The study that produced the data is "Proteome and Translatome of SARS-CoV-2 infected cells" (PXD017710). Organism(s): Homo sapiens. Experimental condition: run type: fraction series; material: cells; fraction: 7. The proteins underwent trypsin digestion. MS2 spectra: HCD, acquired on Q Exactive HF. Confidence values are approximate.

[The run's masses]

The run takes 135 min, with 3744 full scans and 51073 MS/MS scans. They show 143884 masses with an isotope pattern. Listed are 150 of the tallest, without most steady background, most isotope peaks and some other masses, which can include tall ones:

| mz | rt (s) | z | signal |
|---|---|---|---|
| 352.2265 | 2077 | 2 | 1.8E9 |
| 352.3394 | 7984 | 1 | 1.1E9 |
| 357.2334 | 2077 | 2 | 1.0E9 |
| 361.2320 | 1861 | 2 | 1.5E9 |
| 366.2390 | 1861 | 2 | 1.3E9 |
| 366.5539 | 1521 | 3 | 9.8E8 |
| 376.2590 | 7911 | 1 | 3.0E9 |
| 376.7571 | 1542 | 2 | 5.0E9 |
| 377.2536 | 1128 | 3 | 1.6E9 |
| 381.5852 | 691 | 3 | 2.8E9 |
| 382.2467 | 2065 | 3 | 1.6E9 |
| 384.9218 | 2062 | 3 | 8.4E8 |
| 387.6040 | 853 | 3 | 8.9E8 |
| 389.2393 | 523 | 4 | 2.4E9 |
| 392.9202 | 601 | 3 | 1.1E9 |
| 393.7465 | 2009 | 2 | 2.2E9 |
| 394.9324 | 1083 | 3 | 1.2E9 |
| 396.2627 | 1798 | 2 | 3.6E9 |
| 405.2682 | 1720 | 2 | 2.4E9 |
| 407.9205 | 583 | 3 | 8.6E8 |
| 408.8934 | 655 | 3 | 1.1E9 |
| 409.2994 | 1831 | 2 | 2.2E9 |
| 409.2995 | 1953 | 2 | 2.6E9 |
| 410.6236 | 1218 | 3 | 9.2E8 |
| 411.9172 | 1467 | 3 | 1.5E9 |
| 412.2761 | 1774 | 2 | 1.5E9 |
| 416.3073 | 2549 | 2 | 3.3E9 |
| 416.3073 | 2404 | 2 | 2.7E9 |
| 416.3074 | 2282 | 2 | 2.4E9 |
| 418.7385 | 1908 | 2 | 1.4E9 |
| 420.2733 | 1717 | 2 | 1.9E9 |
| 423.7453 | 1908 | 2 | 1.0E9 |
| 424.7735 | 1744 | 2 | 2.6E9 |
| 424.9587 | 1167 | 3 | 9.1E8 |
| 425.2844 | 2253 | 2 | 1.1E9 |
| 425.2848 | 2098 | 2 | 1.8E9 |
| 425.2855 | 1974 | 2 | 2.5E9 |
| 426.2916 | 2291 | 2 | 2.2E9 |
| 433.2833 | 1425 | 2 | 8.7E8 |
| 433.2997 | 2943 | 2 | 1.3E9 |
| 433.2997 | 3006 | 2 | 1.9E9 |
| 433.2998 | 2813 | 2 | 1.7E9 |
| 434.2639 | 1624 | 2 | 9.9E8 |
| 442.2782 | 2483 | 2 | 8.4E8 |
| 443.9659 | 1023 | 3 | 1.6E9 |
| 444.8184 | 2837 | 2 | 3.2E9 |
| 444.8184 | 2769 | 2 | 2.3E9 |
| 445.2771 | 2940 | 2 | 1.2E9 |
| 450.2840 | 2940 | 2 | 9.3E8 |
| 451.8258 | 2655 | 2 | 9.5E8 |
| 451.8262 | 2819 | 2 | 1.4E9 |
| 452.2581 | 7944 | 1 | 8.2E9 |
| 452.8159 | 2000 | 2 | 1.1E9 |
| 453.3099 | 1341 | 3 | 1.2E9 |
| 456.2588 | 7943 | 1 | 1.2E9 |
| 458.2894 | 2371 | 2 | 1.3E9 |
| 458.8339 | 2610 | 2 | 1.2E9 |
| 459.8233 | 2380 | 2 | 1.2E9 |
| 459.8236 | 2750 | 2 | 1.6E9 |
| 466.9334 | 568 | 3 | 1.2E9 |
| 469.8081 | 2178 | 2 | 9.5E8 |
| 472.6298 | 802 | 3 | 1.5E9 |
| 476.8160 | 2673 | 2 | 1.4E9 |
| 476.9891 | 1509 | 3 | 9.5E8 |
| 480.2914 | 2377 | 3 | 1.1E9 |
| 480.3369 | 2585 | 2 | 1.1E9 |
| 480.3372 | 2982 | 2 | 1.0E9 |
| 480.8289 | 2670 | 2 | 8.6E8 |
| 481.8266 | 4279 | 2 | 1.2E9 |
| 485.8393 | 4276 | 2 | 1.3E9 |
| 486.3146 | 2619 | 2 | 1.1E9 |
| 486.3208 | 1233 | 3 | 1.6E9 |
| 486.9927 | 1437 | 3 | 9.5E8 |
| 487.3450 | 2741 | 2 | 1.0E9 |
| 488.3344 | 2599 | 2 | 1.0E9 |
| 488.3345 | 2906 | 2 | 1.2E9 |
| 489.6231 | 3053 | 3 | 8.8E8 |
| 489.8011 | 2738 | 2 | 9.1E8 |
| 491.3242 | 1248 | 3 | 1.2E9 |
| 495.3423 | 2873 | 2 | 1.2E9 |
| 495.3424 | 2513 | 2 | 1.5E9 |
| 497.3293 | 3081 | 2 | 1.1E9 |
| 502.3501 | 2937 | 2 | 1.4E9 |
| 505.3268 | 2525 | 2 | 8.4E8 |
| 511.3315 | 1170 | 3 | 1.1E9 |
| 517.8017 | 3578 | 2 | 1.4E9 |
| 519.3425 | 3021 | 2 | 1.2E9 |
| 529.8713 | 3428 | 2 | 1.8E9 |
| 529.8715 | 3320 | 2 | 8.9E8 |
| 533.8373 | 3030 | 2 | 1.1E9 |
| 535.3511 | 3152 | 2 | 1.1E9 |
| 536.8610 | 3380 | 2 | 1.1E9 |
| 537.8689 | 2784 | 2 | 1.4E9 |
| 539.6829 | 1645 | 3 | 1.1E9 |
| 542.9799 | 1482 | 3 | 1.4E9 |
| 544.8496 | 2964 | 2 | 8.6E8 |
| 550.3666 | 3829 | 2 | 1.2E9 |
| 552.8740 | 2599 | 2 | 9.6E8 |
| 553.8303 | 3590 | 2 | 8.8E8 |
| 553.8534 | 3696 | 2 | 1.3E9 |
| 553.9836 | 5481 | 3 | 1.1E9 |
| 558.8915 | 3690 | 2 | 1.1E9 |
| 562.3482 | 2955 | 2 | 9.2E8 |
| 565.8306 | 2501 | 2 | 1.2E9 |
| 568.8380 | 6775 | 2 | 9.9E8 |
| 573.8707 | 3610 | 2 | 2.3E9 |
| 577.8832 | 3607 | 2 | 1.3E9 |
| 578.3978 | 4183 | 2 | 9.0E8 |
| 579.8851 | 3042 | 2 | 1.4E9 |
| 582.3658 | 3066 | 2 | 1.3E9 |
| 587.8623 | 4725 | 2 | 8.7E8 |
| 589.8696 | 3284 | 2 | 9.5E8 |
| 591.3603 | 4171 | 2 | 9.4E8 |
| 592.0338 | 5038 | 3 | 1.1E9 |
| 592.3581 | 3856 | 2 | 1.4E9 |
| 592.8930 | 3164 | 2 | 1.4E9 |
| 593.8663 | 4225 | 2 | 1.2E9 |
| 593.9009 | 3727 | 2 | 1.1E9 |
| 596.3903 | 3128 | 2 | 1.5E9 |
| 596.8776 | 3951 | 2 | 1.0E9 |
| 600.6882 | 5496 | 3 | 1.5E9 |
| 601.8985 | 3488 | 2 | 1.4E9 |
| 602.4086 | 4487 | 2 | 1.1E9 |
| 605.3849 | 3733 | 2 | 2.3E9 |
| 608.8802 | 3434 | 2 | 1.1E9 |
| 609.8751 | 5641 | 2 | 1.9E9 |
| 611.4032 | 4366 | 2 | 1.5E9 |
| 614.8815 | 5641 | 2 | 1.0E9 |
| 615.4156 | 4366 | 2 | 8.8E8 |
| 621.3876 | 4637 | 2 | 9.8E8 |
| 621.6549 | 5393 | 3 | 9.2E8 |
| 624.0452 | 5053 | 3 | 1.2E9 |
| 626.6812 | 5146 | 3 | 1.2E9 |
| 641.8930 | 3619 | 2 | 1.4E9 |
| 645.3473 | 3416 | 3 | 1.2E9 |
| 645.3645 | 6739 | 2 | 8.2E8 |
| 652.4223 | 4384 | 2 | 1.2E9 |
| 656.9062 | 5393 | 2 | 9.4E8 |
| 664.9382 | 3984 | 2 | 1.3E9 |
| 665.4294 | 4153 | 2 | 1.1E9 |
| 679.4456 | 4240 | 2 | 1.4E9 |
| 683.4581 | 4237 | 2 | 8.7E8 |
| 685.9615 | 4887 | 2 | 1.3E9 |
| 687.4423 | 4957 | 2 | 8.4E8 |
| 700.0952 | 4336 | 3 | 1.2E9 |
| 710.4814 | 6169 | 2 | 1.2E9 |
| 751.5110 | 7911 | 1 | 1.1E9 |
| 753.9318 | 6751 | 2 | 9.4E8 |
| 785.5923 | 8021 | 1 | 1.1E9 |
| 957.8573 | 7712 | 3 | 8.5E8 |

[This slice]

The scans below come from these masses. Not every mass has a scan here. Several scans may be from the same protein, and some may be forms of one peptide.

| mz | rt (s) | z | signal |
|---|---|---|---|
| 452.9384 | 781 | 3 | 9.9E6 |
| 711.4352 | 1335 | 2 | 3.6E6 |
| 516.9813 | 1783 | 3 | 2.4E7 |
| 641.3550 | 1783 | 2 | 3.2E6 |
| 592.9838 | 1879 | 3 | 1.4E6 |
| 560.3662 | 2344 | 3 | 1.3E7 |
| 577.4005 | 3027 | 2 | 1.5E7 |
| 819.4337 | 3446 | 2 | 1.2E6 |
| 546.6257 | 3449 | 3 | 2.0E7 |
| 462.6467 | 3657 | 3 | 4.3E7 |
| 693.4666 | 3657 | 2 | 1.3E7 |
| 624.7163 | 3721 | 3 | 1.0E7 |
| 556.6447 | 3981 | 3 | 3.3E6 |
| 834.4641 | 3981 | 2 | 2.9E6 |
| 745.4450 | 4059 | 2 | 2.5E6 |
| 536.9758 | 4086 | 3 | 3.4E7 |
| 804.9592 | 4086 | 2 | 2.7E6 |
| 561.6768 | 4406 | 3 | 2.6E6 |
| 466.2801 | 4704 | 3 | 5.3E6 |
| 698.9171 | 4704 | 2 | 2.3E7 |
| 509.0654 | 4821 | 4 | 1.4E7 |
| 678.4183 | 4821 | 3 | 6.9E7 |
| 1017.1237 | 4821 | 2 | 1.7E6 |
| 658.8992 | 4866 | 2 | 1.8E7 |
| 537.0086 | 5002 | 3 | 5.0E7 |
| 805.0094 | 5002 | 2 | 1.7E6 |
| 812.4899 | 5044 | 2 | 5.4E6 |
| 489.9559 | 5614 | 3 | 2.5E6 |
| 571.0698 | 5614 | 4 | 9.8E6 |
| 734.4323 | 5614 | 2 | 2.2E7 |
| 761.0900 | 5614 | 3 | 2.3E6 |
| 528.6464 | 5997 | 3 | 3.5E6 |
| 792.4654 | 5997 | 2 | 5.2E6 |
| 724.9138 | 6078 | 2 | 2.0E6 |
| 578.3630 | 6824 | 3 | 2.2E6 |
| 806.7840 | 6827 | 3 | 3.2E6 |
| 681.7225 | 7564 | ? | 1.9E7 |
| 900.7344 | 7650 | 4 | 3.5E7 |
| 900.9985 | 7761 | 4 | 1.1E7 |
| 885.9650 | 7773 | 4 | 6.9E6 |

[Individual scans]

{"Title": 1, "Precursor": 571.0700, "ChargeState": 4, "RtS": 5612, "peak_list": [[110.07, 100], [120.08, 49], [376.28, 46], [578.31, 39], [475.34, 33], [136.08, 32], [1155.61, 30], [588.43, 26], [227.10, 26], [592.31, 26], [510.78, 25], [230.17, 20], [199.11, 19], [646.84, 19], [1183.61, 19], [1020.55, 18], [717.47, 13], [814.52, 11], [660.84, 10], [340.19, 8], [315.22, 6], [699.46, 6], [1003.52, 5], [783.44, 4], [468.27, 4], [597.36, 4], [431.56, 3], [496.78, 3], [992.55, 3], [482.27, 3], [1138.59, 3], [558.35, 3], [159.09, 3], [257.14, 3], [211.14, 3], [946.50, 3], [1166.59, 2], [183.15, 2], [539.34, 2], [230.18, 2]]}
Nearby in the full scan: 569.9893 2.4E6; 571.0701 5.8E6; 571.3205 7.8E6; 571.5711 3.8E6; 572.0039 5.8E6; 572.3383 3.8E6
Top candidate: (+229.16)-VREWYGYHFPELVK(+229.16) (secure, 99%)
Source protein: Nucleolar protein 56 (NOP56, O00567)
Fragment ions: {"imm(H)": 110.07, "imm(F)": 120.08, "imm(Y)": 136.08, "imm(W)": 159.09, "internal PE-CO": 199.11, "internal PE": 227.10, "intact tag": 230.17, "internal PEL": 340.19, "y1": 376.28, "y2": 475.34, "b5++": 482.27, "b6++": 510.78, "y3": 588.43, "b7++": 592.31, "b3-NH3": 597.36, "b8++": 660.84, "y4-H2O": 699.46, "y4": 717.47, "b4-NH3": 783.44, "y5": 814.52, "b5-NH3": 946.50, "a6": 992.55, "b6-NH3": 1003.52, "b6": 1020.55, "a7": 1155.61, "b7-NH3": 1166.59, "b7": 1183.61}

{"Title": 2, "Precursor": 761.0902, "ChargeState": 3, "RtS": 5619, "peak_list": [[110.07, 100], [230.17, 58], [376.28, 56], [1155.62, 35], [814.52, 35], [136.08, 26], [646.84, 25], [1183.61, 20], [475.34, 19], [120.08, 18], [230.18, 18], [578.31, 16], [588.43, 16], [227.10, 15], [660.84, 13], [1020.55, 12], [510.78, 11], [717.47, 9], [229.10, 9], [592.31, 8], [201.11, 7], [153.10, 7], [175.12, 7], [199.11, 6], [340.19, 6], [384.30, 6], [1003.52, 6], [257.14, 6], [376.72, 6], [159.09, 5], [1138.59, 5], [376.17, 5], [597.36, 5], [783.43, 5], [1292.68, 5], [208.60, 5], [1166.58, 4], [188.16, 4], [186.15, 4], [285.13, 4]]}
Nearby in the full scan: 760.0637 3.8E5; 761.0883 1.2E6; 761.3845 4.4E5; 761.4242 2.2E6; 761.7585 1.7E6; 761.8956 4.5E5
The same neutral mass as scan 1, in a different charge state and at about the same time. Recurring here: scan 1's b7, b7++, b8++, y1, y2, y3, y4 and y5.
Top candidate: (+229.16)-VREWYGYHFPELVK(+229.16) (secure, 99%)
Source protein: Nucleolar protein 56 (NOP56, O00567)
Fragment ions: {"imm(H)": 110.07, "imm(F)": 120.08, "imm(Y)": 136.08, "imm(W)": 159.09, "internal PE-CO": 199.11, "internal PE": 227.10, "intact tag": 230.17, "internal HF-CO": 257.14, "internal HF": 285.13, "internal PEL": 340.19, "y1": 376.28, "y2": 475.34, "b6++": 510.78, "y3": 588.43, "b7++": 592.31, "b3-NH3": 597.36, "b8++": 660.84, "y4": 717.47, "b4-NH3": 783.43, "y5": 814.52, "b6-NH3": 1003.52, "b6": 1020.55, "a7": 1155.62, "b7-NH3": 1166.58, "b7": 1183.61}

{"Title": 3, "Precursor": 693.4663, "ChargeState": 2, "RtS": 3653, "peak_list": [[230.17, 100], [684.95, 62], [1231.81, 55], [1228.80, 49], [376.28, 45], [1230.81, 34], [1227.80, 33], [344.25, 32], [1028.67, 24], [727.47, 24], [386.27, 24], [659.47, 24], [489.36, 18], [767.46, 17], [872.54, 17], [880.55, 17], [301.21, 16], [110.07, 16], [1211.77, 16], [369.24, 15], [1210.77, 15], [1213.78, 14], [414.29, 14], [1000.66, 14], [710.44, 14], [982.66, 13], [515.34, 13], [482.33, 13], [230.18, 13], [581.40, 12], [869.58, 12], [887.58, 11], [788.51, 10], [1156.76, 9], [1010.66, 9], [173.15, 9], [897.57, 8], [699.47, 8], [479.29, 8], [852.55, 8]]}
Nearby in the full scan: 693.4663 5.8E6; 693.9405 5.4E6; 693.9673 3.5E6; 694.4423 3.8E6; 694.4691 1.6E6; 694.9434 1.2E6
Top candidate: (+229.16)-RIVEGILK(+229.16) (secure, 99%)
Source protein: Elongin-B (ELOB, Q15370)
Fragment ions: {"intact tag": 230.17, "y1": 376.28, "b1": 386.27, "b2-NH3": 482.33, "y2": 489.36, "b3-NH3": 581.40, "y4": 659.47, "parent-NH3++": 684.95, "a4": 699.47, "b4-NH3": 710.44, "b4": 727.47, "b5-NH3": 767.46, "y5": 788.51, "a6": 869.58, "b6-NH3": 880.55, "y6": 887.58, "b6": 897.57, "a7": 982.66, "y7": 1000.66, "b7": 1010.66}

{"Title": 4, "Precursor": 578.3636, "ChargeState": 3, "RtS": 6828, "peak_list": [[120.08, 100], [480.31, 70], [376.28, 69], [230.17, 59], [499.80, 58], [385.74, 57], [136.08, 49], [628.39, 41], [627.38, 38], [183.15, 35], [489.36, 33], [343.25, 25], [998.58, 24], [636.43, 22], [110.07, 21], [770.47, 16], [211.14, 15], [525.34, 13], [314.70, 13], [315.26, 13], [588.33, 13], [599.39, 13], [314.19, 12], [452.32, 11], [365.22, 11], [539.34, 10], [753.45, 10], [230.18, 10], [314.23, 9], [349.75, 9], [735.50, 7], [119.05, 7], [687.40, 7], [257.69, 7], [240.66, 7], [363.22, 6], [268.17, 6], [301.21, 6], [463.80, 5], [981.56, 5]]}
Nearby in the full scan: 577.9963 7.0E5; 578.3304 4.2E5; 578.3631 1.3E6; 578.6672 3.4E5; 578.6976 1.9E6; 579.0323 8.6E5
Top candidate: (+229.16)-RGVIDLDVFLK(+229.16) (secure, 99%)
Source protein: Tumor susceptibility gene 101 protein (TSG101, Q99816)
Fragment ions: {"imm(F)": 120.08, "intact tag": 230.17, "y1": 376.28, "b5++": 385.74, "y2": 489.36, "b7++": 499.80, "b3-NH3": 525.34, "y3": 636.43, "y4": 735.50, "b5-NH3": 753.45, "b5": 770.47, "b7-NH3": 981.56, "b7": 998.58}

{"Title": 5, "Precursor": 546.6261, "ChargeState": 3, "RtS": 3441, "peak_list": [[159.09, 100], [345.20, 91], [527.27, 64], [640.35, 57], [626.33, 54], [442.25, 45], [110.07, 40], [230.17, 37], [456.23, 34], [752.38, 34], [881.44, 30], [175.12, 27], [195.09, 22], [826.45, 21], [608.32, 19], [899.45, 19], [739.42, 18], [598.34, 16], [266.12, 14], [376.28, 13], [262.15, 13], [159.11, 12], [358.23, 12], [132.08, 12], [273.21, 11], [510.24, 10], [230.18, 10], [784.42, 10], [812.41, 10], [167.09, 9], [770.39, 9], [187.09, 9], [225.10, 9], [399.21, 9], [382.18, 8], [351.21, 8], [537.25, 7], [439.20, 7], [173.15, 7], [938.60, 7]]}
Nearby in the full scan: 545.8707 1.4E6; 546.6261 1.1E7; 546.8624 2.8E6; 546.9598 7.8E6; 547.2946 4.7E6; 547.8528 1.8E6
Top candidate: (+229.16)-DPPSWSVLAGHSR (secure, 99%)
Source protein: Talin-1 (TLN1, Q9Y490)
Fragment ions: {"imm(H)": 110.07, "imm(W)": 159.09, "internal GH-CO": 167.09, "y1": 175.12, "internal GH": 195.09, "internal HS": 225.10, "intact tag": 230.17, "y2": 262.15, "internal AGH": 266.12, "b1": 345.20, "y3-NH3": 382.18, "y3": 399.21, "y4-NH3": 439.20, "b2": 442.25, "y4": 456.23, "y5-NH3": 510.24, "y5": 527.27, "a4": 598.34, "b4-H2O": 608.32, "b4": 626.33, "y6": 640.35, "y7": 739.42, "a5": 784.42, "b5": 812.41, "y8": 826.45, "b6-H2O": 881.44, "b6": 899.45}

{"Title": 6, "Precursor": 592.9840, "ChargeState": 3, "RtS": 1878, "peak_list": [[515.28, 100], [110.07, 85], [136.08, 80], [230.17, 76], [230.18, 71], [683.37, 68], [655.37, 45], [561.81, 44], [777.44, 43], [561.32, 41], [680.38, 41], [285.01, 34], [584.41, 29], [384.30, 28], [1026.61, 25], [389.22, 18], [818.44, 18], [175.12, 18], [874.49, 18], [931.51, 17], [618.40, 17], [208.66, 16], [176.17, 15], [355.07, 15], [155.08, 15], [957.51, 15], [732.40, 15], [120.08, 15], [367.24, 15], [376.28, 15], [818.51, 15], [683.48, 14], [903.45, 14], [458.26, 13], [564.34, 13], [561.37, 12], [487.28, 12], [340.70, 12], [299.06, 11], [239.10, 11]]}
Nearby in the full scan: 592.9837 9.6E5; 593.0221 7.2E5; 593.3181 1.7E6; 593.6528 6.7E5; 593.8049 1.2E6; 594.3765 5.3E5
Top candidate: (+229.16)-GGGGGPAYGPPPSLHAR (secure, 99%)
Source protein: Msx2-interacting protein (SPEN, Q96T58)
Fragment ions: {"imm(H)": 110.07, "imm(Y)": 136.08, "internal GP": 155.08, "y1": 175.12, "intact tag": 230.17, "y6++": 340.70, "y7++": 389.22, "b4": 458.26, "a5": 487.28, "b5": 515.28, "a7": 655.37, "y6": 680.38, "b7": 683.37, "y7": 777.44, "y8": 874.49, "b9": 903.45, "y9": 931.51}

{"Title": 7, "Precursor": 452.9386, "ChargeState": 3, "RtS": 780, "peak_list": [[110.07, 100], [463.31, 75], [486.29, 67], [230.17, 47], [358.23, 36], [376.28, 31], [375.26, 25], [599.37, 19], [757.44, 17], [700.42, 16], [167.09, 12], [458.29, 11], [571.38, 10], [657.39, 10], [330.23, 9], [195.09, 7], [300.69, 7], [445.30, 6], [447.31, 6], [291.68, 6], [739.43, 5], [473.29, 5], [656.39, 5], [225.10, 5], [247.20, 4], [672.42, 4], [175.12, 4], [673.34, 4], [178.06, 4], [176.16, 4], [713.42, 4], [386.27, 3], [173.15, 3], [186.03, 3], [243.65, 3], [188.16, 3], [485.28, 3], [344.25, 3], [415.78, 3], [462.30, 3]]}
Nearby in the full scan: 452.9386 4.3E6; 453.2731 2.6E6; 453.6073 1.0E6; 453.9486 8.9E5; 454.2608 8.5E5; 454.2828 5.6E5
Top candidate: (+229.16)-QQLTGHSK(+229.16) (secure, 99%)
Source protein: Talin-1 (TLN1, Q9Y490)
Fragment ions: {"imm(H)": 110.07, "internal GH-CO": 167.09, "internal GH": 195.09, "internal HS": 225.10, "intact tag": 230.17, "y3-H2O++": 291.68, "y3++": 300.69, "a1": 330.23, "b1": 358.23, "y1": 376.28, "y2-H2O": 445.30, "a2": 458.29, "y2": 463.31, "b2": 486.29, "a3": 571.38, "b3": 599.37, "y4": 657.39, "a4": 672.42, "b4": 700.42, "b5-H2O": 739.43, "b5": 757.44}

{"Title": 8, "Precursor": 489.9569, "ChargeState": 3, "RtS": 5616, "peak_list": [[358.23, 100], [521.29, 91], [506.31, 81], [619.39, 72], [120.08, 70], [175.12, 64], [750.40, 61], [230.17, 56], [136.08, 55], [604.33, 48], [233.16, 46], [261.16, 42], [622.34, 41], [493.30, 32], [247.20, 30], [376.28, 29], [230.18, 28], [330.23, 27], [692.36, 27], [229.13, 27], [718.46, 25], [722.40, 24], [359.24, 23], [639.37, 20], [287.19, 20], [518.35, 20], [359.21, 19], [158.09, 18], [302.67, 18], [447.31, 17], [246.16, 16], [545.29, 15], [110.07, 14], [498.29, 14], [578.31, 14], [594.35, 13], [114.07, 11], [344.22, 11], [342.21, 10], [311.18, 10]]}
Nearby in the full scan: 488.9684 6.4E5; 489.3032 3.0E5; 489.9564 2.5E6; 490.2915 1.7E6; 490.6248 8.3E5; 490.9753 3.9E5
Top candidate: (+229.16)-GAYTQVIFLAR (secure, 99%)
Source protein: Lysosomal alpha-glucosidase (GAA, P10253)
Fragment ions: {"imm(F)": 120.08, "imm(Y)": 136.08, "y1-NH3": 158.09, "y1": 175.12, "y2-NH3": 229.13, "intact tag": 230.17, "internal IF-CO": 233.16, "y2": 246.16, "internal IF": 261.16, "b1": 287.19, "a2": 330.23, "y3-NH3": 342.21, "b2": 358.23, "y3": 359.24, "a3": 493.30, "y4": 506.31, "b3": 521.29, "a4": 594.35, "b4-H2O": 604.33, "y5": 619.39, "b4": 622.34, "y6": 718.46, "a5": 722.40, "b5": 750.40}

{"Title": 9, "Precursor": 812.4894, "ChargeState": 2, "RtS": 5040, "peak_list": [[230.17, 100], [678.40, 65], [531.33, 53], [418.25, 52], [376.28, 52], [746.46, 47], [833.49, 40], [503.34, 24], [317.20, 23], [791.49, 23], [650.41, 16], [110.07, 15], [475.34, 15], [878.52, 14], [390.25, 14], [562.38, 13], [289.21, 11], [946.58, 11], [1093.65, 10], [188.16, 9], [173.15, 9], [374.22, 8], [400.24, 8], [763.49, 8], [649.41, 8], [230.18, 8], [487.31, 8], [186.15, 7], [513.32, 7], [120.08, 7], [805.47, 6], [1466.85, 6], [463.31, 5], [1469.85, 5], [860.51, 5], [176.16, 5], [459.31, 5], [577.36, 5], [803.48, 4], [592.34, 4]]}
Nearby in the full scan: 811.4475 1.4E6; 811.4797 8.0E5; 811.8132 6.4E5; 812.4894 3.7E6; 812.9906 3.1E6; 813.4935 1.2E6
Top candidate: (+229.16)-STIFISPSSVK(+229.16) (secure, 99%)
Source protein: Protein ITPRID2 (ITPRID2, P28290)
Fragment ions: {"imm(F)": 120.08, "intact tag": 230.17, "a1": 289.21, "b1": 317.20, "y1": 376.28, "a2": 390.25, "b2-H2O": 400.24, "b2": 418.25, "y2": 475.34, "a3": 503.34, "b3-H2O": 513.32, "b3": 531.33, "y3": 562.38, "y4": 649.41, "a4": 650.41, "b4": 678.40, "y5": 746.46, "a5": 763.49, "b5": 791.49, "parent-H2O++": 803.48, "y6": 833.49, "b6-H2O": 860.51, "b6": 878.52, "y7": 946.58, "y8": 1093.65}

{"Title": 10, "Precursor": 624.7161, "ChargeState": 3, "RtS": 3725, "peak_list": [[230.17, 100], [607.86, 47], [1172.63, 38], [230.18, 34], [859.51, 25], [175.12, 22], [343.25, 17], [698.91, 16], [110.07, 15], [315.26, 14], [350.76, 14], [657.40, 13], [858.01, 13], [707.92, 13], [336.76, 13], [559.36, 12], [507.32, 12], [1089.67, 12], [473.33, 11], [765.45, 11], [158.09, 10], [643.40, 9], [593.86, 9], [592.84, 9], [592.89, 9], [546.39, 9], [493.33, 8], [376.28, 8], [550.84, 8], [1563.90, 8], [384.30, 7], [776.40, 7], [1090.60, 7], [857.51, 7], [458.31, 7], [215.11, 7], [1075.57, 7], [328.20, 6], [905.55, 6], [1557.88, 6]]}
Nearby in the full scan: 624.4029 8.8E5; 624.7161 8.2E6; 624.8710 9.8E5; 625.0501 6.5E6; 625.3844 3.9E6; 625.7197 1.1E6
Top candidate: (+229.16)-IK(+229.16)PSESNVTILGR (secure, 99%)
Source protein: Polycomb protein EED (EED, O75530)
Fragment ions: {"y1-NH3": 158.09, "y1": 175.12, "y2-NH3": 215.11, "intact tag": 230.17, "a1": 315.26, "y3-NH3": 328.20, "b1": 343.25, "b2++": 350.76, "y4": 458.31, "b5++": 507.32, "b6++": 550.84, "y5": 559.36, "b7++": 607.86, "b8++": 657.40, "b9-H2O++": 698.91, "b9++": 707.92, "y12++": 765.45, "y8": 859.51, "y10": 1075.57, "y11": 1172.63}

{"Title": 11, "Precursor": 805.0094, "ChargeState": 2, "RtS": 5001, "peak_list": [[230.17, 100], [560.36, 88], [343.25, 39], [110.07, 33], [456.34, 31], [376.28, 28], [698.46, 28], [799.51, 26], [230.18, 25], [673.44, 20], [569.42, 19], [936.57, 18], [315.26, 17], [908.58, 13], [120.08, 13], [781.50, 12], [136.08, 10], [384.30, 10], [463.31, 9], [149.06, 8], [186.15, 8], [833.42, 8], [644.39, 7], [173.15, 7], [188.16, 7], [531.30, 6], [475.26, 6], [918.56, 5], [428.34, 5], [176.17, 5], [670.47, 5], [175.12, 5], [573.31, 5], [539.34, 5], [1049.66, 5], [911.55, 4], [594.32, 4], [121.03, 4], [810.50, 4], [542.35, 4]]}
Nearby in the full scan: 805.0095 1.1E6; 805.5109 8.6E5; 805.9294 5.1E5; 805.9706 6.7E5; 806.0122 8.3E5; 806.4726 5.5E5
Top candidate: (+229.16)-LLLETHLPSK(+229.16) (secure, 99%)
Source protein: Nucleolar protein 56 (NOP56, O00567)
Fragment ions: {"imm(H)": 110.07, "intact tag": 230.17, "a1": 315.26, "b1": 343.25, "y1": 376.28, "a2": 428.34, "b2": 456.34, "y2": 463.31, "y3-H2O": 542.35, "y3": 560.36, "b3": 569.42, "a4": 670.47, "y4": 673.44, "b4": 698.46, "b5-H2O": 781.50, "b5": 799.51, "y5": 810.50, "a6": 908.58, "y6": 911.55, "b6-H2O": 918.56, "b6": 936.57, "b7": 1049.66}

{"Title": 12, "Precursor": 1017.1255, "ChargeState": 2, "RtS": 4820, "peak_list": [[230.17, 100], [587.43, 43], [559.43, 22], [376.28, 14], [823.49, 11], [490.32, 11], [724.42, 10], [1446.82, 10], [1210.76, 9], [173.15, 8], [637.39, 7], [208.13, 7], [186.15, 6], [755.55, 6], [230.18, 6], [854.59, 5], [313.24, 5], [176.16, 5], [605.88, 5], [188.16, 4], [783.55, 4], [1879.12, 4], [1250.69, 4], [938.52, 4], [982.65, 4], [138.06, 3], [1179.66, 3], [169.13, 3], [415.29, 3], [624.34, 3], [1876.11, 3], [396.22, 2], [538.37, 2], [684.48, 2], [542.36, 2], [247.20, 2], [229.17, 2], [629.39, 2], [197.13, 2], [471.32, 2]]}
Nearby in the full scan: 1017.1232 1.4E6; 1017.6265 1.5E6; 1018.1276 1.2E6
Top candidate: (+229.16)-K(+229.16)PVAGALDVSFNK(+229.16) (secure, 99%)
Source protein: COP9 signalosome complex subunit 8 (COPS8, Q99627)
Fragment ions: {"internal PV-CO": 169.13, "internal PV": 197.13, "intact tag": 230.17, "y1": 376.28, "internal PVAGA": 396.22, "y2": 490.32, "a1": 559.43, "b1": 587.43, "b8++": 605.88, "y3": 637.39, "b2": 684.48, "y4": 724.42, "a3": 755.55, "b3": 783.55, "y5": 823.49, "b4": 854.59, "y6": 938.52, "b6": 982.65, "y9": 1179.66, "b8": 1210.76, "y10": 1250.69, "y12": 1446.82}

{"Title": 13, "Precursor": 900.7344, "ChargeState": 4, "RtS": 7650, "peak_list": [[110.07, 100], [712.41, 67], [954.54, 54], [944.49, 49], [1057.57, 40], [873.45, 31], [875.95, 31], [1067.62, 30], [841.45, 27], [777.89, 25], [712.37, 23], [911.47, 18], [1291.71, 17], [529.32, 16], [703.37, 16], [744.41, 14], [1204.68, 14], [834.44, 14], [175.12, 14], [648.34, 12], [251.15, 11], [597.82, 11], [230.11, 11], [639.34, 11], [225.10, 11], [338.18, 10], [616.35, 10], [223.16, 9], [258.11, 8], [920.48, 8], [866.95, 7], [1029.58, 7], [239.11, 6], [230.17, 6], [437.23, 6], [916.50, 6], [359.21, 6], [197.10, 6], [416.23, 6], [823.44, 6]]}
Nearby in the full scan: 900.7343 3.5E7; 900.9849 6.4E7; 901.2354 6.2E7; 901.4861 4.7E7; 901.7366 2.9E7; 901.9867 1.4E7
Top candidate: (+229.16)-EGISQEALHTQMLTAVQEISHLIEPLANAAR (secure, 99%)
Source protein: Talin-1 (TLN1, Q9Y490)
Fragment ions: {"imm(H)": 110.07, "y1": 175.12, "internal SH-CO": 197.10, "internal LH-CO": 223.16, "internal SH": 225.10, "internal TQ": 230.11, "intact tag": 230.17, "internal HT": 239.11, "internal LH": 251.15, "internal QE": 258.11, "internal ISH": 338.18, "b1": 359.21, "b2": 416.23, "b3": 529.32, "b9++": 597.82, "b4": 616.35, "b10-H2O++": 639.34, "b10++": 648.34, "b11-H2O++": 703.37, "b11++": 712.37, "y7": 712.41, "b5": 744.41, "b12++": 777.89, "y8-H2O": 823.44, "b13++": 834.44, "y8": 841.45, "b6": 873.45, "b14-H2O++": 875.95, "b15-H2O++": 911.47, "a7": 916.50, "b15++": 920.48, "b7": 944.49, "y9": 954.54, "a8": 1029.58, "b8": 1057.57, "y10": 1067.62, "y11": 1204.68, "y12": 1291.71}

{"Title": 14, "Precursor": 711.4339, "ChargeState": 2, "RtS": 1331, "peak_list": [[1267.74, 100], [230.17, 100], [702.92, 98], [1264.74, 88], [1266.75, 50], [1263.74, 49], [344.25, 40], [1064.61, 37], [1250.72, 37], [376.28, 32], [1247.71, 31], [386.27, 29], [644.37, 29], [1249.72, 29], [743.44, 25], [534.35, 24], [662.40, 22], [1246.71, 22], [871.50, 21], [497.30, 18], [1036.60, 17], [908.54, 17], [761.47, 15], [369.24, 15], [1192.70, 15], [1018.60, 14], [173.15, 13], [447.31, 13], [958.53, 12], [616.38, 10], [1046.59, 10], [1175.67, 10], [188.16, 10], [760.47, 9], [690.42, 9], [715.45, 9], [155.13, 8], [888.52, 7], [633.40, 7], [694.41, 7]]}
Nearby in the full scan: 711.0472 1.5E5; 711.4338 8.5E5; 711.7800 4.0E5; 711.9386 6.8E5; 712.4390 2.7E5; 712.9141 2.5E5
Top candidate: (+229.16)-RQFVQSAK(+229.16) (secure, 99%)
Source protein: Talin-1 (TLN1, Q9Y490)
Fragment ions: {"intact tag": 230.17, "y1": 376.28, "b1": 386.27, "y2": 447.31, "b2-NH3": 497.30, "y3": 534.35, "a3": 633.40, "b3-NH3": 644.37, "y4": 662.40, "parent-NH3++": 702.92, "b4-NH3": 743.44, "b4": 760.47, "y5": 761.47, "b5-NH3": 871.50, "b5": 888.52, "y6": 908.54, "b6-NH3": 958.53, "a7": 1018.60, "y7": 1036.60, "b7": 1046.59}

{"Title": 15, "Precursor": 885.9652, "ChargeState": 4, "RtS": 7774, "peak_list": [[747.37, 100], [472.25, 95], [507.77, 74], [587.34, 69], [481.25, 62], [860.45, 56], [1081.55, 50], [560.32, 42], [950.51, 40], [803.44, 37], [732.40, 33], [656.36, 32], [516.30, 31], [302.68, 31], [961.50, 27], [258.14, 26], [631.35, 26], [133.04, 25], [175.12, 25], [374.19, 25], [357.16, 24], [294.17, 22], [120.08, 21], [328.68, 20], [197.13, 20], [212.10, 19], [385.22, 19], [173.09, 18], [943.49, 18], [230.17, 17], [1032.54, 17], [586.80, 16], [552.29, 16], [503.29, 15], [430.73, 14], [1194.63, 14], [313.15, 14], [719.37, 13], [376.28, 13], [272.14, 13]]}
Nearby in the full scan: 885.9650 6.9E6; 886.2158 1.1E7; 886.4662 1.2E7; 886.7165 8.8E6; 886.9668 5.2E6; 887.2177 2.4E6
Top candidate: (+229.16)-GTQAC(+57.02)ITAASAVSGIIADLDTTIMFATAGTLNR (probable, 90%)
Source protein: Talin-1 (TLN1, Q9Y490)
Fragment ions: {"imm(F)": 120.08, "imm(C(cam))": 133.04, "internal TA": 173.09, "y1": 175.12, "intact tag": 230.17, "internal SAV": 258.14, "y2-NH3": 272.14, "y3-NH3": 385.22, "y4": 503.29, "b3": 516.30, "y5": 560.32, "b4": 587.34, "y6": 631.35, "a5": 719.37, "y7": 732.40, "b5": 747.37, "y8": 803.44, "b6": 860.45, "b7-H2O": 943.49, "y9": 950.51, "b7": 961.50, "b8": 1032.54, "y10": 1081.55, "y11": 1194.63}

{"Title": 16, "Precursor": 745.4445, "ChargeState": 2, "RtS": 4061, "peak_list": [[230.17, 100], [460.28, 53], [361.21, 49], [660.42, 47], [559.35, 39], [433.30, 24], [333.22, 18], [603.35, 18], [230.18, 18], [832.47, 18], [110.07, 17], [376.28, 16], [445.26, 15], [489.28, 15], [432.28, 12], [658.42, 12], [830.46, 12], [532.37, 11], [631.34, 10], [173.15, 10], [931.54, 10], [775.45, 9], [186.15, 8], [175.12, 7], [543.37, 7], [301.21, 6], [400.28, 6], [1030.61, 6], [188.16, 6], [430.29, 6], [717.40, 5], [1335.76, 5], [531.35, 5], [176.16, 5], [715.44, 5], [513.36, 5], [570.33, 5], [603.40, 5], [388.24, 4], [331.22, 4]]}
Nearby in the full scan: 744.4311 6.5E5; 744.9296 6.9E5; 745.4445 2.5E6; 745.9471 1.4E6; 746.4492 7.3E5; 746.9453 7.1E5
Top candidate: (+229.16)-MLALGN(+0.98)QVGK(+229.16) (secure, 99%)
Source protein: Polycomb protein EED (EED, O75530)
Fragment ions: {"intact tag": 230.17, "a1": 333.22, "b1": 361.21, "y1": 376.28, "y2": 433.30, "y3": 532.37, "b4": 658.42, "y4": 660.42, "b5": 715.44, "y5": 775.45, "b6": 830.46, "y6": 832.47}

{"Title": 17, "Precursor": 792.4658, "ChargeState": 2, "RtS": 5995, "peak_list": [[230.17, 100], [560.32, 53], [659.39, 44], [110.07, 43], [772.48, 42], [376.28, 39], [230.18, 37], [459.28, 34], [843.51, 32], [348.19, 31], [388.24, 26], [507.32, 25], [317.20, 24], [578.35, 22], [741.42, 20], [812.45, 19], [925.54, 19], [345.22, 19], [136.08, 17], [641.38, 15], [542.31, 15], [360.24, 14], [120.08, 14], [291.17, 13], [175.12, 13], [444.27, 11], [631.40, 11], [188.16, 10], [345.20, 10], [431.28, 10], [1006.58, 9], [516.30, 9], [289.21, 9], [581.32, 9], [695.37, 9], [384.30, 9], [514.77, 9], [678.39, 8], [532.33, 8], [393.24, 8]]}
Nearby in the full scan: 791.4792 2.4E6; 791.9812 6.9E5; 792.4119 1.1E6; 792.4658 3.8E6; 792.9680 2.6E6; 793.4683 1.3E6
Top candidate: (+229.16)-SAATVLAYAMK(+229.16) (secure, 99%)
Source protein: Protein phosphatase Slingshot homolog 3 (SSH3, Q8TE77)
Fragment ions: {"imm(Y)": 136.08, "intact tag": 230.17, "a1": 289.21, "b1": 317.20, "a2": 360.24, "y1": 376.28, "b2": 388.24, "a3": 431.28, "b3": 459.28, "y2": 507.32, "a4": 532.33, "b4-H2O": 542.31, "b4": 560.32, "y3": 578.35, "a5": 631.40, "b5-H2O": 641.38, "b5": 659.39, "y4": 741.42, "b6": 772.48, "y5": 812.45, "b7": 843.51, "y6": 925.54, "b8": 1006.58}

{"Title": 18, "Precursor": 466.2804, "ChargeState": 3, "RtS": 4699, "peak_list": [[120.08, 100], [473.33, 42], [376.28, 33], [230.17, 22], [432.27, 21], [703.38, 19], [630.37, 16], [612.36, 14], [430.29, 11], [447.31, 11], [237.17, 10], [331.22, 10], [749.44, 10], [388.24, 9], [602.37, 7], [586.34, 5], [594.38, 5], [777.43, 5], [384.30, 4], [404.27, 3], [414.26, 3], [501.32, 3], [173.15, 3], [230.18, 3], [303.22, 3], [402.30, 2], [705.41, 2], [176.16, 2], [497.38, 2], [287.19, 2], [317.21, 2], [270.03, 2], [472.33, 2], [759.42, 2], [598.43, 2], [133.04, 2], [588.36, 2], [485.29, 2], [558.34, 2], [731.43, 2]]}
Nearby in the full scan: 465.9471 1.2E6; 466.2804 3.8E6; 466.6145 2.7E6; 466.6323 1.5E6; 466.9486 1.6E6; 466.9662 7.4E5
Top candidate: (+229.16)-TTPTFFPK(+229.16) (secure, 99%)
Source protein: Lysosomal alpha-glucosidase (GAA, P10253)
Fragment ions: {"imm(F)": 120.08, "intact tag": 230.17, "y2++": 237.17, "a1": 303.22, "b1": 331.22, "y1": 376.28, "a2": 404.27, "b2-H2O": 414.26, "b2": 432.27, "y2": 473.33, "a3": 501.32, "a4": 602.37, "b4-H2O": 612.36, "b4": 630.37, "a5": 749.44, "b5-H2O": 759.42, "b5": 777.43}

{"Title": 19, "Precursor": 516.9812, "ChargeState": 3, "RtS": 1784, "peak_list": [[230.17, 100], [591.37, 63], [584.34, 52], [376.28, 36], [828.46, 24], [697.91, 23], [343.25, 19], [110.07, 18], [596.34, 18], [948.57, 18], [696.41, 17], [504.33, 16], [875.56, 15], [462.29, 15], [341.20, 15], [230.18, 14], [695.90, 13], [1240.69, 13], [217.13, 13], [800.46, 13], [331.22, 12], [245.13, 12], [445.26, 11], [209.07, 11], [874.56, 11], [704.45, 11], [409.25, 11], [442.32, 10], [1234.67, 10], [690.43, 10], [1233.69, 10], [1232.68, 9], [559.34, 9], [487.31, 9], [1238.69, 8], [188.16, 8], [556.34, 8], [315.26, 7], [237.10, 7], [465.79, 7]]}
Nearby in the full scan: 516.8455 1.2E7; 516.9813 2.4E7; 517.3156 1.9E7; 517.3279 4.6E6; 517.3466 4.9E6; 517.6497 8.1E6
Top candidate: (+229.16)-TNRPFISQK(+229.16) (secure, 99%)
Source protein: Polycomb protein EED (EED, O75530)
Fragment ions: {"intact tag": 230.17, "b1": 331.22, "b4-NH3++": 341.20, "y1": 376.28, "b2": 445.26, "y2-NH3": 487.31, "y2": 504.33, "b3-NH3": 584.34, "y3": 591.37, "y4": 704.45, "b5-NH3": 828.46, "y6": 948.57}

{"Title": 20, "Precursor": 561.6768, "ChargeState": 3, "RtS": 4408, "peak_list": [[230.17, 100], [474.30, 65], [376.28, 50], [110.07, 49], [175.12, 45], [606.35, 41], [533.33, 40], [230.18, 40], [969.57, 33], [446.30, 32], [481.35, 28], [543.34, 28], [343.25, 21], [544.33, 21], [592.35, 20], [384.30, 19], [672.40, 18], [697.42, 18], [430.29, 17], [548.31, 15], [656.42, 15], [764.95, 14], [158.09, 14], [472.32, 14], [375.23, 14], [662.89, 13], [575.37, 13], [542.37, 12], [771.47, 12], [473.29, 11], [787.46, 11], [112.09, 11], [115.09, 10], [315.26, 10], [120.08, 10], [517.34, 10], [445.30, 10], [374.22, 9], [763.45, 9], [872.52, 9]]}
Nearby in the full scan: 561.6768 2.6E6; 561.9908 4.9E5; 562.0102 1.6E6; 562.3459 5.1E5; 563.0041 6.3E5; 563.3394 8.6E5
Top candidate: (+229.16)-LSQRPTVAELLAR (secure, 99%)
Source protein: Phosphatase and actin regulator 4 (PHACTR4, Q8IZ21)
Fragment ions: {"imm(R-NH3)": 112.09, "y1-NH3": 158.09, "y1": 175.12, "intact tag": 230.17, "a1": 315.26, "b1": 343.25, "b2": 430.29, "y4": 472.32, "b9++": 606.35, "b10++": 662.89, "y6": 672.40, "b4-NH3": 697.42, "y7": 771.47, "y8": 872.52, "y9": 969.57}

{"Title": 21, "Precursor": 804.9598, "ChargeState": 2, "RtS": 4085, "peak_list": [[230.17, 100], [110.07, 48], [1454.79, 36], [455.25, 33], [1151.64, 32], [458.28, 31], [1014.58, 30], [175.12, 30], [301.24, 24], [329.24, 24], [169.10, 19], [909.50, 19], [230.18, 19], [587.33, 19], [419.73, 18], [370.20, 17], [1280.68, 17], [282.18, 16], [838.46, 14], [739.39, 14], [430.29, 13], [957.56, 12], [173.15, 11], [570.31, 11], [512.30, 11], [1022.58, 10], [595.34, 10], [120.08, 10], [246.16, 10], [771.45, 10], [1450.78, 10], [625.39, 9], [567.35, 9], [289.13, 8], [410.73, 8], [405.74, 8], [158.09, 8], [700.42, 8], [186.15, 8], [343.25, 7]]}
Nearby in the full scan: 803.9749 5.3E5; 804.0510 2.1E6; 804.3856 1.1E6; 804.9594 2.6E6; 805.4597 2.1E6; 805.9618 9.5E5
Top candidate: (+229.16)-VEHGSVALPAIMR (secure, 99%)
Source protein: Talin-1 (TLN1, Q9Y490)
Fragment ions: {"imm(H)": 110.07, "y1-NH3": 158.09, "internal PA": 169.10, "y1": 175.12, "intact tag": 230.17, "internal ALP": 282.18, "y2-NH3": 289.13, "a1": 301.24, "b1": 329.24, "b6-H2O++": 410.73, "b6++": 419.73, "a2": 430.29, "b7++": 455.25, "b2": 458.28, "a3": 567.35, "y5-NH3": 570.31, "y5": 587.33, "b3": 595.34, "y6": 700.42, "b5": 739.39, "y7": 771.45, "b6": 838.46, "b7": 909.50, "y9": 957.56, "y10": 1014.58, "b8": 1022.58, "y11": 1151.64, "y12": 1280.68}

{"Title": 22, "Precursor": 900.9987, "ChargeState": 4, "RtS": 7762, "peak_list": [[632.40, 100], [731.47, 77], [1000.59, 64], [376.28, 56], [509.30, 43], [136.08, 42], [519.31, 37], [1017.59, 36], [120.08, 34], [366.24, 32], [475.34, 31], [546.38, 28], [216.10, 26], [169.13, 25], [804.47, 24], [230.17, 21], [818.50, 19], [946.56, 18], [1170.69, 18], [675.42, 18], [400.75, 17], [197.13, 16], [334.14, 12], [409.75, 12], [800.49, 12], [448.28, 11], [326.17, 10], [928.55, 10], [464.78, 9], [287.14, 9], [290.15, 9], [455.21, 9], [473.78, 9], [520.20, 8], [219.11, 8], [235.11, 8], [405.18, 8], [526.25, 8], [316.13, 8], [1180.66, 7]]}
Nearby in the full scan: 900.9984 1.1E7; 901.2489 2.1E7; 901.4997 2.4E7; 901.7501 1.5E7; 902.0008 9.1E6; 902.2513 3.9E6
Top candidate: (+229.16)-AFALVSQAYTSIIADDFAAFVGLPVEEAVK(+229.16) (secure, 99%)
Source protein: COP9 signalosome complex subunit 8 (COPS8, Q99627)
Fragment ions: {"imm(F)": 120.08, "imm(Y)": 136.08, "internal PV-CO": 169.13, "internal PV": 197.13, "internal SQ": 216.10, "internal FA": 219.11, "intact tag": 230.17, "internal AY": 235.11, "internal SQA": 287.14, "internal FAA": 290.15, "internal PVE": 326.17, "internal DFA": 334.14, "y1": 376.28, "internal DFAA": 405.18, "b2": 448.28, "internal PVEE": 455.21, "y2": 475.34, "b3": 519.31, "internal PVEEA": 526.25, "y3": 546.38, "b4": 632.40, "y4": 675.42, "b5": 731.47, "b6-H2O": 800.49, "y5": 804.47, "b6": 818.50, "b7-H2O": 928.55, "b7": 946.56, "y7": 1000.59, "b8": 1017.59, "y9": 1170.69, "b9": 1180.66}

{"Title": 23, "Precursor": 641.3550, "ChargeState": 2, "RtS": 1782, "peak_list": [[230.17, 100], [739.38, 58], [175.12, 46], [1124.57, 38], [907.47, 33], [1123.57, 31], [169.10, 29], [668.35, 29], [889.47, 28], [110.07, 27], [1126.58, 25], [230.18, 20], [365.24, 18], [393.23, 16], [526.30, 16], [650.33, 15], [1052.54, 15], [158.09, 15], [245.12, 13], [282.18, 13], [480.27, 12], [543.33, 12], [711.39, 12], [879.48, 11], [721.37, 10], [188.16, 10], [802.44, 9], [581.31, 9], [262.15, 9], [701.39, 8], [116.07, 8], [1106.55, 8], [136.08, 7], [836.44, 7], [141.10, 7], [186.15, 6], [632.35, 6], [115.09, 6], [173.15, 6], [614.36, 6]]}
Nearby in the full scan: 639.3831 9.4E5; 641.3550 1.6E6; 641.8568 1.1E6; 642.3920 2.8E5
Top candidate: (+229.16)-YSTSAPAISR (secure, 99%)
Source protein: Claudin-6 (CLDN6, P56747)
Fragment ions: {"imm(Y)": 136.08, "internal AP-CO": 141.10, "y1-NH3": 158.09, "internal AP": 169.10, "y1": 175.12, "intact tag": 230.17, "y2-NH3": 245.12, "y2": 262.15, "internal PAI": 282.18, "a1": 365.24, "b1": 393.23, "b2": 480.27, "y5-NH3": 526.30, "y5": 543.33, "b3": 581.31, "y6": 614.36, "parent-H2O++": 632.35, "b4-H2O": 650.33, "b4": 668.35, "y7": 701.39, "a5": 711.39, "b5-H2O": 721.37, "b5": 739.38, "y8": 802.44, "b6": 836.44, "a7": 879.48, "y9": 889.47, "b7": 907.47}

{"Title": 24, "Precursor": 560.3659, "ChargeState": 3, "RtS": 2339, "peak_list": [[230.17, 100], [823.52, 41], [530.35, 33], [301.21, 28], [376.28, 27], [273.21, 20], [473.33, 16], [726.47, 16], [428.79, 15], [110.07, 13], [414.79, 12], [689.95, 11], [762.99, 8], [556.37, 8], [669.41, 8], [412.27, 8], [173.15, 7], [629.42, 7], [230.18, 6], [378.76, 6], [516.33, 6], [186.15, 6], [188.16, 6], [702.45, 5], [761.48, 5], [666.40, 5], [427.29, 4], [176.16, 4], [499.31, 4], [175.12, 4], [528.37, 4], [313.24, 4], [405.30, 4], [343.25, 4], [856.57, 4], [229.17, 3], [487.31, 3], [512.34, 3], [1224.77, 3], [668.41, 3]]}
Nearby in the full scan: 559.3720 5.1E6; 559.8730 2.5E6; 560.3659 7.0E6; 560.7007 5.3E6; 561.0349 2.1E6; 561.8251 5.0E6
Top candidate: (+229.16)-APTK(+229.16)PPVGPK(+229.16) (secure, 99%)
Source protein: ELL-associated factor 1 (EAF1, Q96JC9)
Fragment ions: {"intact tag": 230.17, "a1": 273.21, "b1": 301.21, "y1": 376.28, "y6++": 412.27, "b4++": 428.79, "y2": 473.33, "b3": 499.31, "y3-H2O": 512.34, "y3": 530.35, "internal PTK(+229.16)": 556.37, "y4": 629.42, "y9++": 689.95, "y5": 726.47, "y6": 823.52, "b4": 856.57}

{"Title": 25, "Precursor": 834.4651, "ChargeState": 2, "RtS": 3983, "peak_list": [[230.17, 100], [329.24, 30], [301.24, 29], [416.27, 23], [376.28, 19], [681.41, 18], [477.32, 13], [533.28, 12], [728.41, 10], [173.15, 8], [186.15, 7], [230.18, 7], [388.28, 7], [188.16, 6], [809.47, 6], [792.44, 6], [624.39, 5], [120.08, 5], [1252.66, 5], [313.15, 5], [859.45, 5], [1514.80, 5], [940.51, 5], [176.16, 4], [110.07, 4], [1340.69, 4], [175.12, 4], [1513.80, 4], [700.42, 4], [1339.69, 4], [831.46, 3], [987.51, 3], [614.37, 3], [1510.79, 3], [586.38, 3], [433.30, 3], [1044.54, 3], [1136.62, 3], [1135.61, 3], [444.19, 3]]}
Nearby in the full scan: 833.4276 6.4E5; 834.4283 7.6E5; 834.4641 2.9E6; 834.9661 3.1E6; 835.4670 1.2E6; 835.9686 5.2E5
Top candidate: (+229.16)-VSPTNMQGFTK(+229.16) (secure, 99%)
Source protein: Histone deacetylase 3 (HDAC3, O15379)
Fragment ions: {"imm(F)": 120.08, "intact tag": 230.17, "a1": 301.24, "internal PTN": 313.15, "b1": 329.24, "y1": 376.28, "a2": 388.28, "b2": 416.27, "internal PTNM": 444.19, "y2": 477.32, "a4": 586.38, "b4": 614.37, "y3": 624.39, "y4": 681.41, "a5": 700.42, "b5": 728.41, "y5-NH3": 792.44, "y5": 809.47, "a6": 831.46, "b6": 859.45, "y6": 940.51, "b7": 987.51, "b8": 1044.54, "y9": 1252.66, "y10": 1339.69, "y10 isotope": 1340.69}

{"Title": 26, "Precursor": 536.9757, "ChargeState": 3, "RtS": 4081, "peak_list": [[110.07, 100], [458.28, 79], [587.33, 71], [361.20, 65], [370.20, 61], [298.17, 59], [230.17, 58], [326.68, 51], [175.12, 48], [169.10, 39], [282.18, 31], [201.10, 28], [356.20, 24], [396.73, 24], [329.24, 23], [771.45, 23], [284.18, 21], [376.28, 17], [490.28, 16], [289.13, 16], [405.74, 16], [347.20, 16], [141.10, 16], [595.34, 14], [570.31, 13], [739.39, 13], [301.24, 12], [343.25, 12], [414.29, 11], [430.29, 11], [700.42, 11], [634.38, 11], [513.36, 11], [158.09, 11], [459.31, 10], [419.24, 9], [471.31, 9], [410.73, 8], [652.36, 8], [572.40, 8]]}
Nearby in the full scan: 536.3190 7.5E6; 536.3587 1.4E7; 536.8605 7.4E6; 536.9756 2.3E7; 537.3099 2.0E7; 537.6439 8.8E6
The same neutral mass as scan 21, in a different charge state and at about the same time. Shared peaks include scan 21's b1, b2, b3, b5, y1, y5, y6 and y7.
Top candidate: (+229.16)-VEHGSVALPAIMR (secure, 99%)
Source protein: Talin-1 (TLN1, Q9Y490)
Fragment ions: {"imm(H)": 110.07, "internal PA-CO": 141.10, "y1-NH3": 158.09, "internal PA": 169.10, "y1": 175.12, "intact tag": 230.17, "internal ALP": 282.18, "y2-NH3": 289.13, "b3++": 298.17, "a1": 301.24, "b4++": 326.68, "b1": 329.24, "b5-H2O++": 361.20, "b5++": 370.20, "b6-H2O++": 410.73, "y3": 419.24, "a2": 430.29, "b2": 458.28, "y4": 490.28, "y5-NH3": 570.31, "y5": 587.33, "b3": 595.34, "b4": 652.36, "y6": 700.42, "b5": 739.39, "y7": 771.45}

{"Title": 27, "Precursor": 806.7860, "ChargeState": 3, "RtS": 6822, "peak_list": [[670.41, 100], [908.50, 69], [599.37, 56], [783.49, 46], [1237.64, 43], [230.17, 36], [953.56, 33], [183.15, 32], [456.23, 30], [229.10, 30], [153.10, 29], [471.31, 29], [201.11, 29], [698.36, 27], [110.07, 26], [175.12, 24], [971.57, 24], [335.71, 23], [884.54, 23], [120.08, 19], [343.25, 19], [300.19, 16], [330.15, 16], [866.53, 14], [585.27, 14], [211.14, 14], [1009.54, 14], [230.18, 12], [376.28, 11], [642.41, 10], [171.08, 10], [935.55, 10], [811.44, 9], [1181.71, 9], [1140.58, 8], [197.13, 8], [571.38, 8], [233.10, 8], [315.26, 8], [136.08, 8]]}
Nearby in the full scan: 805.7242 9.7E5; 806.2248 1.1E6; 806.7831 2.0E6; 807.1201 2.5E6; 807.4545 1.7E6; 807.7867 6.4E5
Top candidate: (+229.16)-IQQALTSPLPMTPILEGSHR (secure, 99%)
Source protein: Phosphatase and actin regulator 4 (PHACTR4, Q8IZ21)
Fragment ions: {"imm(H)": 110.07, "y1": 175.12, "internal PL-CO": 183.15, "internal PM-CO": 201.11, "internal PL": 211.14, "internal PM": 229.10, "intact tag": 230.17, "internal MT": 233.10, "a1": 315.26, "internal PMT": 330.15, "b1": 343.25, "y4": 456.23, "b2": 471.31, "a3": 571.38, "y5": 585.27, "b3": 599.37, "a4": 642.41, "b4": 670.41, "y6": 698.36, "b5": 783.49, "y7": 811.44, "b6-H2O": 866.53, "b6": 884.54, "y8": 908.50, "b7-H2O": 953.56, "b7": 971.57, "y9": 1009.54, "y10": 1140.58, "b9": 1181.71, "y11": 1237.64}

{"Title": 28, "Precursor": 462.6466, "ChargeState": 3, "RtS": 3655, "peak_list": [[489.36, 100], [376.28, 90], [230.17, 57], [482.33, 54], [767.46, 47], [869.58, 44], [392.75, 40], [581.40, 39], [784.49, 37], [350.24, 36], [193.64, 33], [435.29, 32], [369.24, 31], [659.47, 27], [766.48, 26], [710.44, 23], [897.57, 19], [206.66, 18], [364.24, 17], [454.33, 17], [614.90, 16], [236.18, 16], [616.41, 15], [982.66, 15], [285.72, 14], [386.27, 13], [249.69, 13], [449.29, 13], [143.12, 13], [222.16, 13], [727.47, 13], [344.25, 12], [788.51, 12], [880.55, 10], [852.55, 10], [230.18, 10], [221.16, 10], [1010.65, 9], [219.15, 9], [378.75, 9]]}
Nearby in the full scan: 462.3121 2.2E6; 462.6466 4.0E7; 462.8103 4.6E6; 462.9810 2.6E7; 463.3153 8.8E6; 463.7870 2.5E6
The same neutral mass as scan 3, in a different charge state and at about the same time. The peaks in common include that scan's b1, b4, b6, b7, y1, y2, y4 and y5.
Top candidate: (+229.16)-RIVEGILK(+229.16) (secure, 99%)
Source protein: Elongin-B (ELOB, Q15370)
Fragment ions: {"b1++": 193.64, "intact tag": 230.17, "b4++": 364.24, "y1": 376.28, "b1": 386.27, "b5++": 392.75, "b6++": 449.29, "b2-NH3": 482.33, "y2": 489.36, "b3-NH3": 581.40, "y4": 659.47, "b4-NH3": 710.44, "b4": 727.47, "b5-H2O": 766.48, "b5-NH3": 767.46, "b5": 784.49, "y5": 788.51, "a6": 869.58, "b6-NH3": 880.55, "b6": 897.57, "a7": 982.66, "b7": 1010.65}

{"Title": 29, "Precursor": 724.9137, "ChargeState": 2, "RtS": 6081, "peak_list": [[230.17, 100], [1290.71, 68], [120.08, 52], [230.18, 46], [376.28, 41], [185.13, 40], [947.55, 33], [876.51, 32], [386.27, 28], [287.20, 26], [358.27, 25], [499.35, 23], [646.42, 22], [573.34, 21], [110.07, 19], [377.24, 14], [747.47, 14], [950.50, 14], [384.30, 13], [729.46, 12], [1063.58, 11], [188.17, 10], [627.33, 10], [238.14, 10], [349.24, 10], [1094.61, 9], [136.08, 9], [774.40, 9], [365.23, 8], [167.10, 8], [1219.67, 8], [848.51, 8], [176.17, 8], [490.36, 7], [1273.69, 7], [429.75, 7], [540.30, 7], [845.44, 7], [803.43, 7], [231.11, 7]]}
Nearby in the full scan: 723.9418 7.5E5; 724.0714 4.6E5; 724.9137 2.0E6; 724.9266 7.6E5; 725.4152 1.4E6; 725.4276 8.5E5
Top candidate: (+229.16)-FYSFALDK(+229.16) (secure, 99%)
Source protein: Msx2-interacting protein (SPEN, Q96T58)
Fragment ions: {"imm(F)": 120.08, "imm(Y)": 136.08, "intact tag": 230.17, "a1": 349.24, "y1": 376.28, "b1": 377.24, "b2": 540.30, "b3": 627.33, "b4": 774.40, "b5": 845.44}

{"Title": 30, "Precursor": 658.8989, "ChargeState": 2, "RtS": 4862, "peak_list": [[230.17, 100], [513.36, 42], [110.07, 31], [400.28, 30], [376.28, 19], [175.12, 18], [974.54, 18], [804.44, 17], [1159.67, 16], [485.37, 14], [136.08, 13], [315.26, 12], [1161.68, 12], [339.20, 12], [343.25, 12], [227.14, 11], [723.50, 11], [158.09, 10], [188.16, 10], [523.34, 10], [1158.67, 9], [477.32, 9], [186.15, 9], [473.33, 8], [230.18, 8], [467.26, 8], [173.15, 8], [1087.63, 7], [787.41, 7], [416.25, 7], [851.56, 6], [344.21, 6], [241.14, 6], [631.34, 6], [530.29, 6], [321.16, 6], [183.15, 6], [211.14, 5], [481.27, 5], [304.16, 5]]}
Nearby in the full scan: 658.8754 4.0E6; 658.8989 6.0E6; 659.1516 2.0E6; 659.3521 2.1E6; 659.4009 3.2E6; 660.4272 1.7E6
Top candidate: (+229.16)-LGLPLQQYR (secure, 99%)
Source protein: Protein phosphatase Slingshot homolog 3 (SSH3, Q8TE77)
Fragment ions: {"imm(Y)": 136.08, "y1-NH3": 158.09, "y1": 175.12, "intact tag": 230.17, "a1": 315.26, "y2-NH3": 321.16, "internal PLQ": 339.20, "b1": 343.25, "b2": 400.28, "internal PLQQ": 467.26, "a3": 485.37, "b3": 513.36, "b5": 723.50, "y6-NH3": 787.41, "y6": 804.44, "b6": 851.56, "y8": 974.54}

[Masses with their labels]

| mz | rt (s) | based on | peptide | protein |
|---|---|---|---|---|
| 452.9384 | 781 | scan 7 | (+229.16)-QQLTGHSK(+229.16) | TLN1 |
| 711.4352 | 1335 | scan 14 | (+229.16)-RQFVQSAK(+229.16) | TLN1 |
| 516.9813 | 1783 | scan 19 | (+229.16)-TNRPFISQK(+229.16) | EED |
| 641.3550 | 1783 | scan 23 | (+229.16)-YSTSAPAISR | CLDN6 |
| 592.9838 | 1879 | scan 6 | (+229.16)-GGGGGPAYGPPPSLHAR | SPEN |
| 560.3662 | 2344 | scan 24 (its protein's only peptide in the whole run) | (+229.16)-APTK(+229.16)PPVGPK(+229.16) | EAF1 (rests on one peptide) |
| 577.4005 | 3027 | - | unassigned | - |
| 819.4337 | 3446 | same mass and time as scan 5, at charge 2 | (+229.16)-DPPSWSVLAGHSR | TLN1 |
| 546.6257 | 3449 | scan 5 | (+229.16)-DPPSWSVLAGHSR | TLN1 |
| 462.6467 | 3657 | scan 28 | (+229.16)-RIVEGILK(+229.16) | ELOB |
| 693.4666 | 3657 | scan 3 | (+229.16)-RIVEGILK(+229.16) | ELOB |
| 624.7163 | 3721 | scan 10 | (+229.16)-IK(+229.16)PSESNVTILGR | EED |
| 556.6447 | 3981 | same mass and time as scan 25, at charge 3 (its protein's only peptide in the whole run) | (+229.16)-VSPTNMQGFTK(+229.16) | HDAC3 (rests on one peptide) |
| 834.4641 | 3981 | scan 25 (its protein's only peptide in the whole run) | (+229.16)-VSPTNMQGFTK(+229.16) | HDAC3 (rests on one peptide) |
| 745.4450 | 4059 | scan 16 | (+229.16)-MLALGN(+0.98)QVGK(+229.16) | EED |
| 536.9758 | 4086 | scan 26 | (+229.16)-VEHGSVALPAIMR | TLN1 |
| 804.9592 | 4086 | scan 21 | (+229.16)-VEHGSVALPAIMR | TLN1 |
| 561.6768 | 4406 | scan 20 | (+229.16)-LSQRPTVAELLAR | PHACTR4 |
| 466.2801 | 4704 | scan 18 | (+229.16)-TTPTFFPK(+229.16) | GAA |
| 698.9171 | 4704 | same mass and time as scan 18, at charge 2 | (+229.16)-TTPTFFPK(+229.16) | GAA |
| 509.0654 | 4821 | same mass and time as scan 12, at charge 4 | (+229.16)-K(+229.16)PVAGALDVSFNK(+229.16) | COPS8 |
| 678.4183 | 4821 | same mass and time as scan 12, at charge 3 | (+229.16)-K(+229.16)PVAGALDVSFNK(+229.16) | COPS8 |
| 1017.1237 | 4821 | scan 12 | (+229.16)-K(+229.16)PVAGALDVSFNK(+229.16) | COPS8 |
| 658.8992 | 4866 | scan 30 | (+229.16)-LGLPLQQYR | SSH3 |
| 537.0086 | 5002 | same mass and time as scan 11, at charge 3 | (+229.16)-LLLETHLPSK(+229.16) | NOP56 |
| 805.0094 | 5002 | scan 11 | (+229.16)-LLLETHLPSK(+229.16) | NOP56 |
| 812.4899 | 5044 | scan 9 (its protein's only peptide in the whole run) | (+229.16)-STIFISPSSVK(+229.16) | ITPRID2 (rests on one peptide) |
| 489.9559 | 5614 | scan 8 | (+229.16)-GAYTQVIFLAR | GAA |
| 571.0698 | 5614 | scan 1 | (+229.16)-VREWYGYHFPELVK(+229.16) | NOP56 |
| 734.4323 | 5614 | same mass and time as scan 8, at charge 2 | (+229.16)-GAYTQVIFLAR | GAA |
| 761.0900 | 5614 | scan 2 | (+229.16)-VREWYGYHFPELVK(+229.16) | NOP56 |
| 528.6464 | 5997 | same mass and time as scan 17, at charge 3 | (+229.16)-SAATVLAYAMK(+229.16) | SSH3 |
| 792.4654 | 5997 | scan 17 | (+229.16)-SAATVLAYAMK(+229.16) | SSH3 |
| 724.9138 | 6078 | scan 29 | (+229.16)-FYSFALDK(+229.16) | SPEN |
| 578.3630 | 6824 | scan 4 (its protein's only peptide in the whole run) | (+229.16)-RGVIDLDVFLK(+229.16) | TSG101 (rests on one peptide) |
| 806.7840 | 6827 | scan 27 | (+229.16)-IQQALTSPLPMTPILEGSHR | PHACTR4 |
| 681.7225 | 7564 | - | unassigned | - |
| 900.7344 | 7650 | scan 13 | (+229.16)-EGISQEALHTQMLTAVQEISHLIEPLANAAR | TLN1 |
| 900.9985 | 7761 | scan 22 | (+229.16)-AFALVSQAYTSIIADDFAAFVGLPVEEAVK(+229.16) | COPS8 |
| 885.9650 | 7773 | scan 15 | (+229.16)-GTQAC(+57.02)ITAASAVSGIIADLDTTIMFATAGTLNR | TLN1 |

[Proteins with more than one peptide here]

- Scans 1, 2 and 11: 2 peptides of Nucleolar protein 56 (NOP56, O00567). These scans cover residues 78-87 and 189-202 of its 594 residues.
- Scans 5, 7, 13, 14, 15, 21 and 26: 6 peptides of Talin-1 (TLN1, Q9Y490). These scans cover residues 442-454, 1523-1530, 1626-1638, 1691-1721, 1974-2006 and 2267-2274 of its 2541 residues.
- Scans 6 and 29: 2 peptides of Msx2-interacting protein (SPEN, Q96T58). These scans cover residues 109-125 and 1431-1438 of its 3664 residues.
- Scans 8 and 18: 2 peptides of Lysosomal alpha-glucosidase (GAA, P10253). These scans cover residues 155-162 and 871-881 of its 952 residues.
- Scans 10, 16 and 19: 3 peptides of Polycomb protein EED (EED, O75530). These scans cover residues 285-293, 343-355 and 376-385 of its 441 residues.
- Scans 12 and 22: 2 peptides of COP9 signalosome complex subunit 8 (COPS8, Q99627). These scans cover residues 117-146 and 166-178 of its 209 residues.
- Scans 17 and 30: 2 peptides of Protein phosphatase Slingshot homolog 3 (SSH3, Q8TE77). These scans cover residues 304-312 and 420-430 of its 659 residues.
- Scans 20 and 27: 2 peptides of Phosphatase and actin regulator 4 (PHACTR4, Q8IZ21). These scans cover residues 421-440 and 627-639 of its 702 residues.